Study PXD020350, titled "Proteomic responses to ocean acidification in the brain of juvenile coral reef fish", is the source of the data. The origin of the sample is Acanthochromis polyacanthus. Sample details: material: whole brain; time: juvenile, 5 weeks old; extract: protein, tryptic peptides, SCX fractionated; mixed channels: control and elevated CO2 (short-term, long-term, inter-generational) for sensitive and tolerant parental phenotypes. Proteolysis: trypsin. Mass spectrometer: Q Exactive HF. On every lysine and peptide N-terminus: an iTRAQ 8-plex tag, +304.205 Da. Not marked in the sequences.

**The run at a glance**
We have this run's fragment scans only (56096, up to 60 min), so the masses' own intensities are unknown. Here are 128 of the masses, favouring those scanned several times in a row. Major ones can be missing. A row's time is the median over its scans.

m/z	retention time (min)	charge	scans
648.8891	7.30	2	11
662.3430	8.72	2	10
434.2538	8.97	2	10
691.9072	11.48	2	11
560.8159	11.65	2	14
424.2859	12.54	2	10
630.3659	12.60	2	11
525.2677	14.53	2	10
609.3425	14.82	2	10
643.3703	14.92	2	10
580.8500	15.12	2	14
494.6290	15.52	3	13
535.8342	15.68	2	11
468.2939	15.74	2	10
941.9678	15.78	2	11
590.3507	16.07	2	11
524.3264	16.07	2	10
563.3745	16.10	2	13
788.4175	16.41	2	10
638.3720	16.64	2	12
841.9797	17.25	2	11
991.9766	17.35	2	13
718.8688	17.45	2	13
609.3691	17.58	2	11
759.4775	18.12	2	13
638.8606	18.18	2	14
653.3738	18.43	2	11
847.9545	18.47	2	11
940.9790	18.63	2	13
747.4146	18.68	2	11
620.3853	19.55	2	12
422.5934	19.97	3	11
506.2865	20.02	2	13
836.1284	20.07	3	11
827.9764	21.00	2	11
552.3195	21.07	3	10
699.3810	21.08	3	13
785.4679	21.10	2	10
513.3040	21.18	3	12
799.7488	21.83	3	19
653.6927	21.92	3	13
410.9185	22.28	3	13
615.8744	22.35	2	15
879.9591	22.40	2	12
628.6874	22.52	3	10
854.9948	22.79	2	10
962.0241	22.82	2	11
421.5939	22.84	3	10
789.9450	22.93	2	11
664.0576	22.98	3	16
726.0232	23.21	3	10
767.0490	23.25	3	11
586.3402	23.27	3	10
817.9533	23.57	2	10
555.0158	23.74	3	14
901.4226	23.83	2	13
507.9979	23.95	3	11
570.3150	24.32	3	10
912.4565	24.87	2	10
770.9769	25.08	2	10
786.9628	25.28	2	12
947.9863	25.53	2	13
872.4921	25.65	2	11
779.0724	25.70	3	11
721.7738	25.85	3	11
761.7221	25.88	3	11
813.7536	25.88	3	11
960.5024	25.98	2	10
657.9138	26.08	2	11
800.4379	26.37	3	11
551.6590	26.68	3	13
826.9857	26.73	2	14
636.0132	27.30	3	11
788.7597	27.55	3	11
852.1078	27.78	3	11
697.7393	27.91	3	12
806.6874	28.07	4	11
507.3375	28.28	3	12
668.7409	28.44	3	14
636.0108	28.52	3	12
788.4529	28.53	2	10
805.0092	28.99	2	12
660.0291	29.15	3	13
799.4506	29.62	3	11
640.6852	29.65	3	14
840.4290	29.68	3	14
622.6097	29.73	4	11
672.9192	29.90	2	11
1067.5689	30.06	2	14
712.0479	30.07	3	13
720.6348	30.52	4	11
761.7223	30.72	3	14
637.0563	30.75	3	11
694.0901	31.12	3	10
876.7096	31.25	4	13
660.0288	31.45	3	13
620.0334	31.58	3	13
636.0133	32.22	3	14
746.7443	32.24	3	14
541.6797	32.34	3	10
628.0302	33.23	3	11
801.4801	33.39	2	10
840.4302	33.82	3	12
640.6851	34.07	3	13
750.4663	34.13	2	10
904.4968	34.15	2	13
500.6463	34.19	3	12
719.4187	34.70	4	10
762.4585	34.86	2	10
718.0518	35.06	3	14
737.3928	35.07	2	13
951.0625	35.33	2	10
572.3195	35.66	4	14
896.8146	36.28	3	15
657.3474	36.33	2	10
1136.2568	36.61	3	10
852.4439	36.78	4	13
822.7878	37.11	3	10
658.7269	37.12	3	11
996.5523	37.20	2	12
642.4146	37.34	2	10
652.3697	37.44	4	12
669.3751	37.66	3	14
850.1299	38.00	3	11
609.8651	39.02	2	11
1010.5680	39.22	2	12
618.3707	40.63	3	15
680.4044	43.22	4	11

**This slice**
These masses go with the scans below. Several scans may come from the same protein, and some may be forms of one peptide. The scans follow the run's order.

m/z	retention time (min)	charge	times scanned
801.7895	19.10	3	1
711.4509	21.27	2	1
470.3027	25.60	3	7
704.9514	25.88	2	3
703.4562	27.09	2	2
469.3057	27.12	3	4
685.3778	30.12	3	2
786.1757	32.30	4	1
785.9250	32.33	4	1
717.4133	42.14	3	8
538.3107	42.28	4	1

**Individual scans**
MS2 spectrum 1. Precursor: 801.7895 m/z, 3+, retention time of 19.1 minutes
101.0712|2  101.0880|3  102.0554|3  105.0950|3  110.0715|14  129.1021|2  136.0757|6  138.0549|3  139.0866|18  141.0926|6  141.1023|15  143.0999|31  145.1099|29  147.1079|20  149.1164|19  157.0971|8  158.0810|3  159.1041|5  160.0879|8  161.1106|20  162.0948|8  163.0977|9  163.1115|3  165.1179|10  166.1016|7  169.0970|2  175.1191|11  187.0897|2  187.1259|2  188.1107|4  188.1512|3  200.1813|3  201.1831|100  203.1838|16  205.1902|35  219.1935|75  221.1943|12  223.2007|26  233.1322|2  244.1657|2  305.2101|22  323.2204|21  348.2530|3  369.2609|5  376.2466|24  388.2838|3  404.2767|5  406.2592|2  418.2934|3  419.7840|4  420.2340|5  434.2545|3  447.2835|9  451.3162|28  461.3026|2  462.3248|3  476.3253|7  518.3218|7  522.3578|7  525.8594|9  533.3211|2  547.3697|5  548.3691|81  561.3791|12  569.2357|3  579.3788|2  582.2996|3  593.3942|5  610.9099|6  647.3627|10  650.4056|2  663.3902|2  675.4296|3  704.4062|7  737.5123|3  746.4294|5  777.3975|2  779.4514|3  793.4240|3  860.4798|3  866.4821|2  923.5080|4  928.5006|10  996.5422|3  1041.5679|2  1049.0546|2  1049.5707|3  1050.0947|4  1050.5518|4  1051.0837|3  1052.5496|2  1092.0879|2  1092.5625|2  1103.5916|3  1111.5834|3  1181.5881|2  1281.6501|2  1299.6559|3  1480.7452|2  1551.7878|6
Peak identities: 451.3162 y1 +K; 548.3691 y2 +P; 663.3902 y3 +D; 1111.5834 y7; 376.2466 b1 +A; 447.2835 b2 +A; 518.3218 b3 +A; 647.3627 b4 +E; 746.4294 b5 +V; 860.4798 b6 +N; 704.4062 b8^2 +KD; 928.5006 b12^2; 348.2530 a1; 102.0554 imm. E; 136.0757 imm. Y; 305.2101 whole tag
Best hit: AAAEVNKDYGLDPK (confidence 0.99)
Protein: Fumarate hydratase, mitochondrial (FH, A0A3Q1FPX0)

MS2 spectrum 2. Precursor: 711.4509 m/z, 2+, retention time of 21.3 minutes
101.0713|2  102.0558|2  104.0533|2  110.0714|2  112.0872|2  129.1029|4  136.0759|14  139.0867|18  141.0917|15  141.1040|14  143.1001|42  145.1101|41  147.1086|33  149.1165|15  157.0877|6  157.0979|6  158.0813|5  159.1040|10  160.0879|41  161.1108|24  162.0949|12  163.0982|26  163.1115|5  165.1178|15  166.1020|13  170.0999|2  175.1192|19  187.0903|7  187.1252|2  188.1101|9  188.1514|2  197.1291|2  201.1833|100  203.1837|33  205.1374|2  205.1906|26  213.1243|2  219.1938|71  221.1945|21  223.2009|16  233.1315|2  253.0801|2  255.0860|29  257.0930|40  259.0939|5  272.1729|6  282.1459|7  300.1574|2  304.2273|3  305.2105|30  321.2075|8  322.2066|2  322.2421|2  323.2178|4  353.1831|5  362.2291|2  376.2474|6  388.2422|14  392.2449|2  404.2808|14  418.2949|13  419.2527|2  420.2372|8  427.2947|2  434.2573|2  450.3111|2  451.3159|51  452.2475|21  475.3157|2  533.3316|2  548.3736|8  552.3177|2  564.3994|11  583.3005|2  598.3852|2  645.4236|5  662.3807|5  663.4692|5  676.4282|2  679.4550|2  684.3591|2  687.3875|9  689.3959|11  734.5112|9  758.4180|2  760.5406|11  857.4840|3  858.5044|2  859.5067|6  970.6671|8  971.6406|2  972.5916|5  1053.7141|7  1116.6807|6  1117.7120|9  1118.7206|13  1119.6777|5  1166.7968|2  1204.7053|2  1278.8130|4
Peak identities: 451.3159 y1 +K; 564.3994 y2 +I; 663.4692 y3 +V; 970.6671 y6 +PLP; 452.2475 b1 +M[Oxidation]; 662.3807 b3 +PL; 858.5044 b5 +PV; 598.3852 b3-CH4SO; 679.4550 precursor-CH4SO^2; 104.0533 imm. M; 305.2105 whole tag
Best hit: M[Oxidation]PLPVIK (confidence 0.90)
Protein: Fumarate hydratase, mitochondrial (FH, A0A3Q1FPX0)

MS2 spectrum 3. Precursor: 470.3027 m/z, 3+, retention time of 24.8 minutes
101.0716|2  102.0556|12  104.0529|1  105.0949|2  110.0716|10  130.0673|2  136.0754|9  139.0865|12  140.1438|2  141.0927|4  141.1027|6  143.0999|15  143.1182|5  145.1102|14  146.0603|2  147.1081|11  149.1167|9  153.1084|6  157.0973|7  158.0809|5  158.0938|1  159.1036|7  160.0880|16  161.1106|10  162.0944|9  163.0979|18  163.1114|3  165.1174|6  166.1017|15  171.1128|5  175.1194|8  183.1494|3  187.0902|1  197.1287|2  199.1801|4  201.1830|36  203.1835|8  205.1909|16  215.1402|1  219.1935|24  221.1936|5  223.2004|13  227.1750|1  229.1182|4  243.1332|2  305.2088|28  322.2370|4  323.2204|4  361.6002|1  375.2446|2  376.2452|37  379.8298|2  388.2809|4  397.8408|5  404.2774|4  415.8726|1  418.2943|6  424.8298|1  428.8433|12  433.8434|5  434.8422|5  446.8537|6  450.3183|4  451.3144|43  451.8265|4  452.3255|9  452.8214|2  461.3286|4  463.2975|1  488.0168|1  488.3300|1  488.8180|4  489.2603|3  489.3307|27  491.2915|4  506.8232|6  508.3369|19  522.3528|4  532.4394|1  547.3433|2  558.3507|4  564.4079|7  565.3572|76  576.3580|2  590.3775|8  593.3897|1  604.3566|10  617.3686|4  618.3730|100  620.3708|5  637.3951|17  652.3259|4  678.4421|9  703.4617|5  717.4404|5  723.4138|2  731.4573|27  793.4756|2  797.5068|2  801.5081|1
Peak identities: 451.3144 y1 +K; 508.3369 y2 +G; 565.3572 y3 +G; 678.4421 y4 +L; 376.2452 b1 +A; 489.3307 b2 +I; 618.3730 b3 +E; 731.4573 b4 +I; 547.3433 y3-H2O; 590.3775 a3; 703.4617 a4; 102.0556 imm. E; 305.2088 whole tag
Best hit: AIEILGGK (confidence 0.99)
Protein: Fumarate hydratase, mitochondrial (FH, A0A3Q1FPX0)

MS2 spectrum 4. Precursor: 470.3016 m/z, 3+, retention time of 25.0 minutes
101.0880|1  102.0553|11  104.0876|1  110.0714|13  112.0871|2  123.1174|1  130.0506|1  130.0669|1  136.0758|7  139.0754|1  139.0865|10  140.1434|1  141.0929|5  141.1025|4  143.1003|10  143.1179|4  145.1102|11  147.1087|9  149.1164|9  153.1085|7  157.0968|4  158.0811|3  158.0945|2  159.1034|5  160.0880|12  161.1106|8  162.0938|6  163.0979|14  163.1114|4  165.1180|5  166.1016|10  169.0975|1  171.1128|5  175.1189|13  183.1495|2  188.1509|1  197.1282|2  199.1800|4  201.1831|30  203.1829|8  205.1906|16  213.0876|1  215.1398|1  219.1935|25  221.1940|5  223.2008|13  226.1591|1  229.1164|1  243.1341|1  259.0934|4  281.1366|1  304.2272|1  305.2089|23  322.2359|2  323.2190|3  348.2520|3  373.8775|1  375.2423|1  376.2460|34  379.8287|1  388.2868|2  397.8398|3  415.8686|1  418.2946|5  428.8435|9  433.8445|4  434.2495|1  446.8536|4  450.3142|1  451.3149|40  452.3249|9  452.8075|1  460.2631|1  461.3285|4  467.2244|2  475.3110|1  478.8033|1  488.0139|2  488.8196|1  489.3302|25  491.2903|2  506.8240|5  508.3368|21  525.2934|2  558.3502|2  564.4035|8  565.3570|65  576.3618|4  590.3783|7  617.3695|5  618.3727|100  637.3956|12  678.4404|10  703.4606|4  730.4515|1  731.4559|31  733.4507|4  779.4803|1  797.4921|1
The same precursor as scan 3 and at about the same time. The peaks in common include scan 3's b1, b2, b3, b4, y1, y2, y3 and y4.
Peak identities: 451.3149 y1 +K; 226.1591 y1^2; 508.3368 y2 +G; 565.3570 y3 +G; 678.4404 y4 +L; 376.2460 b1 +A; 489.3302 b2 +I; 618.3727 b3 +E; 731.4559 b4 +I; 348.2520 a1; 590.3783 a3; 703.4606 a4; 143.1179 int LG-CO; 171.1128 int LG; 243.1341 int IE; 102.0553 imm. E; 305.2089 whole tag
Best hit: AIEILGGK (confidence 0.99)
Protein: Fumarate hydratase, mitochondrial (FH, A0A3Q1FPX0)

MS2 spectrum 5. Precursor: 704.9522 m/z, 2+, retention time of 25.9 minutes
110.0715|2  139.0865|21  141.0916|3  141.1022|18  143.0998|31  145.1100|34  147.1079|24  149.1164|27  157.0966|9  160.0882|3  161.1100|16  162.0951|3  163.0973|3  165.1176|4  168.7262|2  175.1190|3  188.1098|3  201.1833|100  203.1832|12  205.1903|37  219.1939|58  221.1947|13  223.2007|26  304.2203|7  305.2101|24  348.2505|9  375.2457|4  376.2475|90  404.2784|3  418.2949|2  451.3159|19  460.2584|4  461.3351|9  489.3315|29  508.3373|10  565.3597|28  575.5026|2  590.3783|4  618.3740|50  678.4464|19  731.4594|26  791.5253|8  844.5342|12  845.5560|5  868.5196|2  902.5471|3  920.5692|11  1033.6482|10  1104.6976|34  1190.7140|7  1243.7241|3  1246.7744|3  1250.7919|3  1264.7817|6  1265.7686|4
The same neutral mass as scan 3, in a different charge state. The peaks in common include that scan's b1, b2, b3, b4, y1, y2, y3 and y4.
Peak identities: 451.3159 y1 +K; 508.3373 y2 +G; 565.3597 y3 +G; 678.4464 y4 +L; 791.5253 y5 +I; 920.5692 y6 +E; 1033.6482 y7 +I; 376.2475 b1 +A; 489.3315 b2 +I; 618.3740 b3 +E; 731.4594 b4 +I; 844.5342 b5 +L; 348.2505 a1; 461.3351 a2; 590.3783 a3; 305.2101 whole tag
Best hit: AIEILGGK (confidence 0.99)
Protein: Fumarate hydratase, mitochondrial (FH, A0A3Q1FPX0)

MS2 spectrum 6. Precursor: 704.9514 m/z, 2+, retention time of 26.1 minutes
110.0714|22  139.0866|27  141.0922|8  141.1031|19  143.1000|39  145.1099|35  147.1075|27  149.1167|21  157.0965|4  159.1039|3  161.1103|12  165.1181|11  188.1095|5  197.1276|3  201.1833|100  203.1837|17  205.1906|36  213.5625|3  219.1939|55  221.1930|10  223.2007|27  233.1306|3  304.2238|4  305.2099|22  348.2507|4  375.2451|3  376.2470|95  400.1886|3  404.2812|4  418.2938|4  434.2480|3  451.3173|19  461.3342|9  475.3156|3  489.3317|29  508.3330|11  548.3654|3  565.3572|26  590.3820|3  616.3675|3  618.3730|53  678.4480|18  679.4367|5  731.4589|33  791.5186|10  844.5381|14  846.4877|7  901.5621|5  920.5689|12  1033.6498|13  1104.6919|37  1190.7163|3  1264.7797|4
Same precursor as scan 5 and at about the same time. Shared peaks include scan 5's b5, y1, y2, y3, y4, y5, y6 and y7.
Peak identities: 451.3173 y1 +K; 508.3330 y2 +G; 565.3572 y3 +G; 678.4480 y4 +L; 791.5186 y5 +I; 920.5689 y6 +E; 1033.6498 y7 +I; 376.2470 b1 +A; 489.3317 b2 +I; 618.3730 b3 +E; 731.4589 b4 +I; 844.5381 b5 +L; 901.5621 b6 +G; 348.2507 a1; 461.3342 a2; 590.3820 a3; 305.2099 whole tag
Best hit: AIEILGGK (confidence 0.99)
Protein: Fumarate hydratase, mitochondrial (FH, A0A3Q1FPX0)

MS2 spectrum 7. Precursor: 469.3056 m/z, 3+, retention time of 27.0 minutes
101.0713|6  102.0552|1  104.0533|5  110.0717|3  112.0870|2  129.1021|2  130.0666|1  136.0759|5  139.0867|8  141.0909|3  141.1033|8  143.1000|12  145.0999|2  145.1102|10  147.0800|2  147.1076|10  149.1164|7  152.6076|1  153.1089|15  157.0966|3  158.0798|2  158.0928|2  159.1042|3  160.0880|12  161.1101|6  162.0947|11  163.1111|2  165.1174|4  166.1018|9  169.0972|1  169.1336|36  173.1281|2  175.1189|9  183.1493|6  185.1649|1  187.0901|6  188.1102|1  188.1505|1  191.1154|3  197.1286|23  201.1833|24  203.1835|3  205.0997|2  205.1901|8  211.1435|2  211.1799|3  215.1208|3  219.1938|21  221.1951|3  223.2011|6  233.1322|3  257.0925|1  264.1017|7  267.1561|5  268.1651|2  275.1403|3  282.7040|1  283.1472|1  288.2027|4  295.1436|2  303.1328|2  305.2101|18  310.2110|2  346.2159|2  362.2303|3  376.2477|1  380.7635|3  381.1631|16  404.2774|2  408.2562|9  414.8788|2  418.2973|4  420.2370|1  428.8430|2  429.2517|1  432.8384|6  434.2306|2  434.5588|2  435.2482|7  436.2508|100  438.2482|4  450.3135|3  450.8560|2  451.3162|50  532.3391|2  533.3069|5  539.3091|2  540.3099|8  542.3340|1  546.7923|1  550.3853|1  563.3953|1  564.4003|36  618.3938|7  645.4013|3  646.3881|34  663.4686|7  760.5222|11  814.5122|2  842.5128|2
Against scan 2, the neutral mass is about 15.99 Da lighter. Shared peaks include that scan's y1, y2 and y3. Moved by the same mass: that scan's b1 to 436.2508, b3 to 646.3881, b5 to 842.5128.
Peak identities: 451.3162 y1 +K; 564.4003 y2 +I; 282.7040 y2^2; 663.4686 y3 +V; 760.5222 y4 +P; 380.7635 y4^2; 436.2508 b1 +M; 533.3069 b2 +P; 646.3881 b3 +L; 842.5128 b5 +PV; 408.2562 a1; 618.3938 a3; 814.5122 a5; 310.2110 int LPV; 104.0533 imm. M; 305.2101 whole tag
Best hit: MPLPVIK (confidence 0.99)
Protein: Fumarate hydratase, mitochondrial (FH, A0A3Q1FPX0)

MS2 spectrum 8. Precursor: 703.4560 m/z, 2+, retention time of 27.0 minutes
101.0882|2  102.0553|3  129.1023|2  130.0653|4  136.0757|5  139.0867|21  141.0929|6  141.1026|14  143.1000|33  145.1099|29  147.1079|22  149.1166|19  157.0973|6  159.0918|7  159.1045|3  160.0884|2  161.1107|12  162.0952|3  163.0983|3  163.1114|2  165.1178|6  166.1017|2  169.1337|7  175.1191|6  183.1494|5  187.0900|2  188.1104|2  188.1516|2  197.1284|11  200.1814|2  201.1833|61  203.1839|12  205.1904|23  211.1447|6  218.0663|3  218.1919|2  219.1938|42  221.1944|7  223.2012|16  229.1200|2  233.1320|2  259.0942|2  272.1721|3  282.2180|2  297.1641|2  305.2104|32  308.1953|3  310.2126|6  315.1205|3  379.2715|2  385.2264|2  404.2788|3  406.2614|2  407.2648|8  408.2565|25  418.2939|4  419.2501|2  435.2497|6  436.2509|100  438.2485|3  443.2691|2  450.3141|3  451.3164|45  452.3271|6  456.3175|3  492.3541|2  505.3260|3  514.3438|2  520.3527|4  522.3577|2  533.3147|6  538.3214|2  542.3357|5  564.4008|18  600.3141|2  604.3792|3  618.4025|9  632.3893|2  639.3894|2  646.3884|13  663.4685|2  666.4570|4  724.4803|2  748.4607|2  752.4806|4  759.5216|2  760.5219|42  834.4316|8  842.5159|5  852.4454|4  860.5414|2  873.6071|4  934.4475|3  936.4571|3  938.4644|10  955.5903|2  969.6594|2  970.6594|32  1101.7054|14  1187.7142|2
Same neutral mass as scan 7, at another charge and at about the same time. The peaks in common include that scan's b1, b3, b5, y1, y2, y3 and y4.
Peak identities: 451.3164 y1 +K; 564.4008 y2 +I; 663.4685 y3 +V; 760.5219 y4 +P; 873.6071 y5 +L; 970.6594 y6 +P; 436.2509 b1 +M; 646.3884 b3 +PL; 842.5159 b5 +PV; 955.5903 b6 +I; 408.2565 a1; 308.1953 int PLP; 310.2126 int LPV; 407.2648 int PLPV; 305.2104 whole tag
Best hit: MPLPVIK (confidence 0.99)
Protein: Fumarate hydratase, mitochondrial (FH, A0A3Q1FPX0)

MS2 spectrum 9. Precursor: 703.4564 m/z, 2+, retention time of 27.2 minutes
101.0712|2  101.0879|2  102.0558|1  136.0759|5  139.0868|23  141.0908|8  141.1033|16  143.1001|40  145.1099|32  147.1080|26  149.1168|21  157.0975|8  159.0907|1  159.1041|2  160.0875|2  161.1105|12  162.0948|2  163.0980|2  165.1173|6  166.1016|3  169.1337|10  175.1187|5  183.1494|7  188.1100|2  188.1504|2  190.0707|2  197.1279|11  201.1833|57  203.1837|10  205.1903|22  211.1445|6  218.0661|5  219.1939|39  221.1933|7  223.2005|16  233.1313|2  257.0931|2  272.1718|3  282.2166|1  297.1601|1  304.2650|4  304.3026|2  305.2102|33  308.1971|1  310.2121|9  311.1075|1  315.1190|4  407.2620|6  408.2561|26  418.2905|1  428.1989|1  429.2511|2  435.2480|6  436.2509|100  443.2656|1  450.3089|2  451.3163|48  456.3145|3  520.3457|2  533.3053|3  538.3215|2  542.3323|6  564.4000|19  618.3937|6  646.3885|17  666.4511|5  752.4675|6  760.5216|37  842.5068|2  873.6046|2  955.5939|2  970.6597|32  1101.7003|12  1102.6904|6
The same precursor as scan 8 and at about the same time. Recurring here: that scan's b3, b5, b6, y1, y2, y4, y5 and y6.
Peak identities: 451.3163 y1 +K; 564.4000 y2 +I; 760.5216 y4 +PV; 873.6046 y5 +L; 970.6597 y6 +P; 436.2509 b1 +M; 533.3053 b2 +P; 646.3885 b3 +L; 842.5068 b5 +PV; 955.5939 b6 +I; 408.2561 a1; 618.3937 a3; 308.1971 int PLP; 310.2121 int LPV; 407.2620 int PLPV; 520.3457 int PLPVI; 305.2102 whole tag
Best hit: MPLPVIK (confidence 0.99)
Protein: Fumarate hydratase, mitochondrial (FH, A0A3Q1FPX0)

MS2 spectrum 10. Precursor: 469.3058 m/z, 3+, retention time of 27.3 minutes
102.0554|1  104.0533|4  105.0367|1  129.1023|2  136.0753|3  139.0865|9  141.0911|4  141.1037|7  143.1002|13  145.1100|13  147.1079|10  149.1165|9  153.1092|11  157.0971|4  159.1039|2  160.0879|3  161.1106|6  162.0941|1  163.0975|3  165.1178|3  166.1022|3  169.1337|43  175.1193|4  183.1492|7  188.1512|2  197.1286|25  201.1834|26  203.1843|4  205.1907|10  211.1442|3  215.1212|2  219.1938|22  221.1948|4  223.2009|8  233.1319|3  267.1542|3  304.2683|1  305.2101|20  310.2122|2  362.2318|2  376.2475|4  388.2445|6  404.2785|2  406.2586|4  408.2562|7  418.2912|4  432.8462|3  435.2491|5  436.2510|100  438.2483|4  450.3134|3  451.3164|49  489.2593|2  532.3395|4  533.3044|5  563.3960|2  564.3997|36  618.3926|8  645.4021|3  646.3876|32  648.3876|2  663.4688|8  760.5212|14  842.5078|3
Same precursor as scan 7 and at about the same time. The peaks in common include scan 7's b1, b2, b3, b5, y1, y2, y3 and y4.
Peak identities: 451.3164 y1 +K; 564.3997 y2 +I; 663.4688 y3 +V; 760.5212 y4 +P; 436.2510 b1 +M; 533.3044 b2 +P; 646.3876 b3 +L; 842.5078 b5 +PV; 408.2562 a1; 618.3926 a3; 169.1337 int PV-CO; 183.1492 int PL-CO; 197.1286 int PV; 211.1442 int PL; 310.2122 int LPV; 104.0533 imm. M; 305.2101 whole tag
Best hit: MPLPVIK (confidence 0.99)
Protein: Fumarate hydratase, mitochondrial (FH, A0A3Q1FPX0)

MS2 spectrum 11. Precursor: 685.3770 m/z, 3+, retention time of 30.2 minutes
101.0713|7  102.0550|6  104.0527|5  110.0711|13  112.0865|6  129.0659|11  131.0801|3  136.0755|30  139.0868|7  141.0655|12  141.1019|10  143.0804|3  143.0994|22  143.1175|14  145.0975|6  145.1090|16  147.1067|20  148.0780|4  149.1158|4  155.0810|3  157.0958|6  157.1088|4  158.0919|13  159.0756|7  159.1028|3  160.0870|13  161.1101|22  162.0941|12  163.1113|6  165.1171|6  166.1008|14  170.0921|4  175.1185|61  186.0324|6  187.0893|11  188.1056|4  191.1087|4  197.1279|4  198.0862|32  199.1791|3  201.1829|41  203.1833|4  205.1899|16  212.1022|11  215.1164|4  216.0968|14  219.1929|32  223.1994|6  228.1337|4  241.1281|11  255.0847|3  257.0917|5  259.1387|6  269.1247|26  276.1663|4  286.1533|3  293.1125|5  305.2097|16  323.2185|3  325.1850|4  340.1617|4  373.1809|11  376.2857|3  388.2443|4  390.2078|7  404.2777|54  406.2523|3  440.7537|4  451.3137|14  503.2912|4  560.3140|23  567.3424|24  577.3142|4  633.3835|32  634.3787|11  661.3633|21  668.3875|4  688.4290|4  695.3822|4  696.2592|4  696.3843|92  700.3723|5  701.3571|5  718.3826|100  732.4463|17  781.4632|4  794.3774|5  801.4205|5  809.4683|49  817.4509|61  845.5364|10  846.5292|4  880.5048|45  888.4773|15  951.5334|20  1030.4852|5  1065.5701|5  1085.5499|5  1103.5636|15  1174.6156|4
Peak identities: 175.1185 y1 +R; 276.1663 y2 +T; 390.2078 y3 +N; 503.2912 y4 +L; 560.3140 y5 +G; 661.3633 y6 +T; 718.3826 y7 +G; 817.4509 y8 +V; 888.4773 y9 +A; 1174.6156 y13; 404.2777 b1 +V; 567.3424 b2 +Y; 696.3843 b3 +E; 809.4683 b4 +L; 880.5048 b5 +A; 951.5334 b6 +A; 157.1088 y1-H2O; 158.0919 y1-NH3; 259.1387 y2-NH3; 373.1809 y3-NH3; 700.3723 y7-H2O; 701.3571 y7-NH3; 376.2857 a1; 668.3875 a3; 101.0713 int AG-CO; 129.0659 int AG; 131.0801 int GT-CO; 141.0655 int GT-H2O; 143.0804 int AA; 157.0958 int VG; 159.0756 int GT; 198.0862 int NT-H2O; 216.0968 int NT; 228.1337 int LN; 293.1125 int YE; 102.0550 imm. E; 112.0865 imm. R-NH3; 136.0755 imm. Y; 305.2097 whole tag
Best hit: VYELAAGGTAVGTGLNTR (confidence 0.99)
Protein: Fumarate hydratase, mitochondrial (FH, A0A3Q1FPX0)

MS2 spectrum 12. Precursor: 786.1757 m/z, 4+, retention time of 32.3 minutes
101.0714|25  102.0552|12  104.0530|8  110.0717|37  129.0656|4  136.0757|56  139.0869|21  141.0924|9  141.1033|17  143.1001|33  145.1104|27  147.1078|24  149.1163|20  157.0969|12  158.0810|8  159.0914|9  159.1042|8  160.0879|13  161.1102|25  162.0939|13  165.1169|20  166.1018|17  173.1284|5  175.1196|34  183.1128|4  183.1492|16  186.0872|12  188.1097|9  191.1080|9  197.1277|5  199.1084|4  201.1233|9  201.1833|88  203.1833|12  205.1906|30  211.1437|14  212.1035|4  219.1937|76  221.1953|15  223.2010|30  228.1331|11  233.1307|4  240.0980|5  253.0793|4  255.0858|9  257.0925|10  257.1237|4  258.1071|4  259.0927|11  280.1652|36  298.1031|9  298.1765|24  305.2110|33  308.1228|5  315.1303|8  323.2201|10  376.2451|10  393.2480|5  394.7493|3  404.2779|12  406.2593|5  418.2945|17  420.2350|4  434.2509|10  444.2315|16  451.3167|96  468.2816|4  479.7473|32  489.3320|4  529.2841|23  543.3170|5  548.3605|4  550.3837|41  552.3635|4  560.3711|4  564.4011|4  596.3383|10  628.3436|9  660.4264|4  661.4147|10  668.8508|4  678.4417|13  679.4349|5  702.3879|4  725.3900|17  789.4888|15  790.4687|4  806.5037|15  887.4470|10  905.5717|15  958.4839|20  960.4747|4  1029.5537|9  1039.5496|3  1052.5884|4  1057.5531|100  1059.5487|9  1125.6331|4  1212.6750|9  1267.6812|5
Peak identities: 451.3167 y1 +K; 550.3837 y2 +V; 678.4417 y3 +Q; 806.5037 y4 +Q; 905.5717 y5 +V; 1212.6750 y8 +SGY; 406.2593 b1 +T; 543.3170 b2 +H; 887.4470 b5 +TQD; 444.2315 b5^2; 958.4839 b6 +A; 479.7473 b6^2; 1057.5531 b7 +V; 529.2841 b7^2; 1267.6812 b9 +PL; 661.4147 y3-NH3; 1039.5496 b7-H2O; 668.8508 b10-H2O^2; 1029.5537 a7; 280.1652 int PLS-H2O; 298.1765 int PLS; 308.1228 int SGY; 315.1303 int QDA; 468.2816 int PLSLG; 596.3383 int PLSLGQ; 101.0714 imm. Q; 102.0552 imm. E; 110.0717 imm. H; 136.0757 imm. Y; 305.2110 whole tag
Best hit: THTQDAVPLSLGQEFSGYVQQVK via the M+1 peak (confidence 0.95)
Protein: Fumarate hydratase, mitochondrial (FH, A0A3Q1FPX0)

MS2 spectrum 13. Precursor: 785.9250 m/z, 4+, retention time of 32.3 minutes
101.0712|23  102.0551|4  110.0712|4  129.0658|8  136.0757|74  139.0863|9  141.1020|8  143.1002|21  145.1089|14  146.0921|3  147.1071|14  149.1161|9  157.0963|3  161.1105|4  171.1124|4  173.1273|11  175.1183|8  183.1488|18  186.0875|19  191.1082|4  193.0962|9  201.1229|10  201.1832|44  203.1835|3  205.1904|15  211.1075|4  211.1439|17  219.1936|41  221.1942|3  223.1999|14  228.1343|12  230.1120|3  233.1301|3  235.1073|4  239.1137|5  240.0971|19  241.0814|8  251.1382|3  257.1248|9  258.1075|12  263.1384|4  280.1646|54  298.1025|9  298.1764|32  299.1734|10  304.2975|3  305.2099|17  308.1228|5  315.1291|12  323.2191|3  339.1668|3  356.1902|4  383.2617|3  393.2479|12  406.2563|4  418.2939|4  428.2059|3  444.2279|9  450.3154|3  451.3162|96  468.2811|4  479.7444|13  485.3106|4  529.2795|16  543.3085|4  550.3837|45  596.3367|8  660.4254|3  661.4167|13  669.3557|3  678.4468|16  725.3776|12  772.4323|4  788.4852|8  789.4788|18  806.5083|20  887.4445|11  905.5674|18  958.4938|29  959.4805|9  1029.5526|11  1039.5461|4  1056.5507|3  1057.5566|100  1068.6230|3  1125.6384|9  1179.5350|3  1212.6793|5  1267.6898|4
Peak identities: 451.3162 y1 +K; 550.3837 y2 +V; 678.4468 y3 +Q; 806.5083 y4 +Q; 905.5674 y5 +V; 1068.6230 y6 +Y; 1125.6384 y7 +G; 1212.6793 y8 +S; 406.2563 b1 +T; 543.3085 b2 +H; 772.4323 b4 +TQ; 887.4445 b5 +D; 444.2279 b5^2; 958.4938 b6 +A; 479.7444 b6^2; 1057.5566 b7 +V; 529.2795 b7^2; 1267.6898 b9 +PL; 661.4167 y3-NH3; 788.4852 y4-H2O; 789.4788 y4-NH3; 1039.5461 b7-H2O; 669.3557 b10-NH3^2; 1029.5526 a7; 171.1124 int AV; 173.1273 int LS-CO; 183.1488 int PL-CO; 186.0875 int GQ; 201.1229 int LS; 211.1439 int PL; 228.1343 int VQ; 230.1120 int TQ; 235.1073 int FS; 239.1137 int HT; 240.0971 int QE-H2O; 257.1248 int QQ; 258.1075 int QE; 263.1384 int YV; 280.1646 int PLS-H2O; 298.1764 int PLS; 308.1228 int SGY; 315.1291 int QDA; 356.1902 int VQQ; 468.2811 int PLSLG; 596.3367 int PLSLGQ; 101.0712 imm. Q; 102.0551 imm. E; 110.0712 imm. H; 136.0757 imm. Y; 305.2099 whole tag
Best hit: THTQDAVPLSLGQEFSGYVQQVK (confidence 0.99)
Protein: Fumarate hydratase, mitochondrial (FH, A0A3Q1FPX0)

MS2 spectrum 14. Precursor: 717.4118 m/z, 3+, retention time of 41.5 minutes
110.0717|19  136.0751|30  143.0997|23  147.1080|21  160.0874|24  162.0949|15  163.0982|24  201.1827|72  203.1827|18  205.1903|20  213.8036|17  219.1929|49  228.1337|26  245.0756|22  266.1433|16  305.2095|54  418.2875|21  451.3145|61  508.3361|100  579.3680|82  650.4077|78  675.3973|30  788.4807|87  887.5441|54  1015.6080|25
Peak identities: 451.3145 y1 +K; 508.3361 y2 +G; 579.3680 y3 +A; 650.4077 y4 +A; 418.2875 b1 +I; 675.3973 b4 +ADA; 788.4807 b5 +I; 887.5441 b6 +V; 1015.6080 b7 +Q; 228.1337 int VQ; 245.0756 int DE; 305.2095 whole tag
Best hit: IADAIVQAADEVAAGK (confidence 0.99)
Protein: Fumarate hydratase, mitochondrial (FH, A0A3Q1FPX0)

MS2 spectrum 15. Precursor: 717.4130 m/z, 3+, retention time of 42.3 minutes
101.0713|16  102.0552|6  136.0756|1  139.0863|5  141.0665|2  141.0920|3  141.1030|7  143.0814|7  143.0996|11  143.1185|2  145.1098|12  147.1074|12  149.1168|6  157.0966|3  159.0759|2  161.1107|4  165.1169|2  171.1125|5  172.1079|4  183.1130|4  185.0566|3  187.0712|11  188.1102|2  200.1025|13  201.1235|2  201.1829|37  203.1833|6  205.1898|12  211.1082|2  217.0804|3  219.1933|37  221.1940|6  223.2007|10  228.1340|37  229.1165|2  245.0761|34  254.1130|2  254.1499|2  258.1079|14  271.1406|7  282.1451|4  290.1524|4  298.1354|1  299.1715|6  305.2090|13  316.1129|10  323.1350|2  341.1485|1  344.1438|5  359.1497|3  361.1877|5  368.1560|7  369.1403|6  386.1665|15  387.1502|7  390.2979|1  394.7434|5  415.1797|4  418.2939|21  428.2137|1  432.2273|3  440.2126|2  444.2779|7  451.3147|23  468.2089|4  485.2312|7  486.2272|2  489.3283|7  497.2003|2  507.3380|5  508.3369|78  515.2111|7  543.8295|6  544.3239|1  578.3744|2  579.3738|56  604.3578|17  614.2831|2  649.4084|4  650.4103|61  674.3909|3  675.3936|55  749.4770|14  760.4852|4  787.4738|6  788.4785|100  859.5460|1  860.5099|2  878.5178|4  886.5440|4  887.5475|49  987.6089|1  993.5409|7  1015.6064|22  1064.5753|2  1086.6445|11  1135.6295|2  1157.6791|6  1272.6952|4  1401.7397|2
Same precursor as scan 14. The peaks in common include that scan's b4, b5, b6, b7, y1, y2, y3 and y4.
Peak identities: 451.3147 y1 +K; 508.3369 y2 +G; 579.3738 y3 +A; 650.4103 y4 +A; 749.4770 y5 +V; 878.5178 y6 +E; 993.5409 y7 +D; 1064.5753 y8 +A; 1135.6295 y9 +A; 418.2939 b1 +I; 489.3283 b2 +A; 604.3578 b3 +D; 675.3936 b4 +A; 788.4785 b5 +I; 887.5475 b6 +V; 1015.6064 b7 +Q; 1086.6445 b8 +A; 1157.6791 b9 +A; 1272.6952 b10 +D; 1401.7397 b11 +E; 860.5099 y6-H2O; 390.2979 a1; 760.4852 a5; 859.5460 a6; 987.6089 a7; 143.0814 int AA; 143.1185 int VA-CO; 159.0759 int AD-CO; 171.1125 int VA; 172.1079 int QA-CO; 187.0712 int AD; 200.1025 int QA; 201.1235 int EV-CO; 211.1082 int EV-H2O; 217.0804 int DE-CO; 228.1340 int VQ; 229.1165 int EV; 245.0761 int DE; 258.1079 int ADA; 271.1406 int QAA; 299.1715 int VQA; 316.1129 int ADE; 344.1438 int DEV; 386.1665 int QAAD; 387.1502 int AADE; 415.1797 int ADEV; 101.0713 imm. Q; 102.0552 imm. E; 305.2090 whole tag
Best hit: IADAIVQAADEVAAGK (confidence 0.99)
Protein: Fumarate hydratase, mitochondrial (FH, A0A3Q1FPX0)

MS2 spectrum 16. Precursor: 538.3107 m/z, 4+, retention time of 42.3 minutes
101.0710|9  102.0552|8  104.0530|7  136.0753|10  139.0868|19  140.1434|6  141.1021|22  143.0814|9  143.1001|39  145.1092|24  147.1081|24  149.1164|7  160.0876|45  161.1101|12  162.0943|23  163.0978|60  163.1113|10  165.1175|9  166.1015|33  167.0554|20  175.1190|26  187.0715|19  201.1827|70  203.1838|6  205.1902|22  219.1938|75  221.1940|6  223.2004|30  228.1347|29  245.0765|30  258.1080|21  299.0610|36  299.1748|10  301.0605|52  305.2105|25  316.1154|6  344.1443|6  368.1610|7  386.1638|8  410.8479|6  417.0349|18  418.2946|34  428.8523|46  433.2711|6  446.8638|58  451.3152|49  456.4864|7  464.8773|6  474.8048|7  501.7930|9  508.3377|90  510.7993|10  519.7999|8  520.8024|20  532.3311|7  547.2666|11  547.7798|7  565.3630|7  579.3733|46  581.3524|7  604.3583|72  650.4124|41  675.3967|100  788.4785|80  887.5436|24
Same neutral mass as scan 14, in a different charge state. Shared peaks include that scan's b1, b4, b5, b6, y1, y2, y3 and y4.
Peak identities: 451.3152 y1 +K; 508.3377 y2 +G; 579.3733 y3 +A; 650.4124 y4 +A; 418.2946 b1 +I; 604.3583 b3 +AD; 675.3967 b4 +A; 788.4785 b5 +I; 887.5436 b6 +V; 258.1080 int ADA; 316.1154 int ADE; 344.1443 int DEV; 386.1638 int QAAD; 101.0710 imm. Q; 102.0552 imm. E; 305.2105 whole tag
Best hit: IADAIVQAADEVAAGK (confidence 0.99)
Protein: Fumarate hydratase, mitochondrial (FH, A0A3Q1FPX0)

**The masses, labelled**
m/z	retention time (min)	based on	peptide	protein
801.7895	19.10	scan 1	AAAEVNKDYGLDPK	Fumarate hydratase, mitochondrial (A0A3Q1FPX0)
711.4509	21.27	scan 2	M[Oxidation]PLPVIK	Fumarate hydratase, mitochondrial (A0A3Q1FPX0)
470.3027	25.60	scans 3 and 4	AIEILGGK	Fumarate hydratase, mitochondrial (A0A3Q1FPX0)
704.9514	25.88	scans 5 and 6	AIEILGGK	Fumarate hydratase, mitochondrial (A0A3Q1FPX0)
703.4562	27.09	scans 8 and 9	MPLPVIK	Fumarate hydratase, mitochondrial (A0A3Q1FPX0)
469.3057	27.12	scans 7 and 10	MPLPVIK	Fumarate hydratase, mitochondrial (A0A3Q1FPX0)
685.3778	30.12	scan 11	VYELAAGGTAVGTGLNTR	Fumarate hydratase, mitochondrial (A0A3Q1FPX0)
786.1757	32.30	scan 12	THTQDAVPLSLGQEFSGYVQQVK via the M+1 peak	Fumarate hydratase, mitochondrial (A0A3Q1FPX0)
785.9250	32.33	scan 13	THTQDAVPLSLGQEFSGYVQQVK	Fumarate hydratase, mitochondrial (A0A3Q1FPX0)
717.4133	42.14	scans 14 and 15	IADAIVQAADEVAAGK	Fumarate hydratase, mitochondrial (A0A3Q1FPX0)
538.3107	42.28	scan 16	IADAIVQAADEVAAGK	Fumarate hydratase, mitochondrial (A0A3Q1FPX0)

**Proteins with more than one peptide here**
- Scans 1, 2, 3, 4, 5, 6, 7, 8, 9, 10, 11, 12, 13, 14, 15 and 16: 6 peptides of Fumarate hydratase, mitochondrial (FH, A0A3Q1FPX0). These scans cover residues 44-50, 58-87, 117-124, 190-212 and 225-242 of its 466 residues.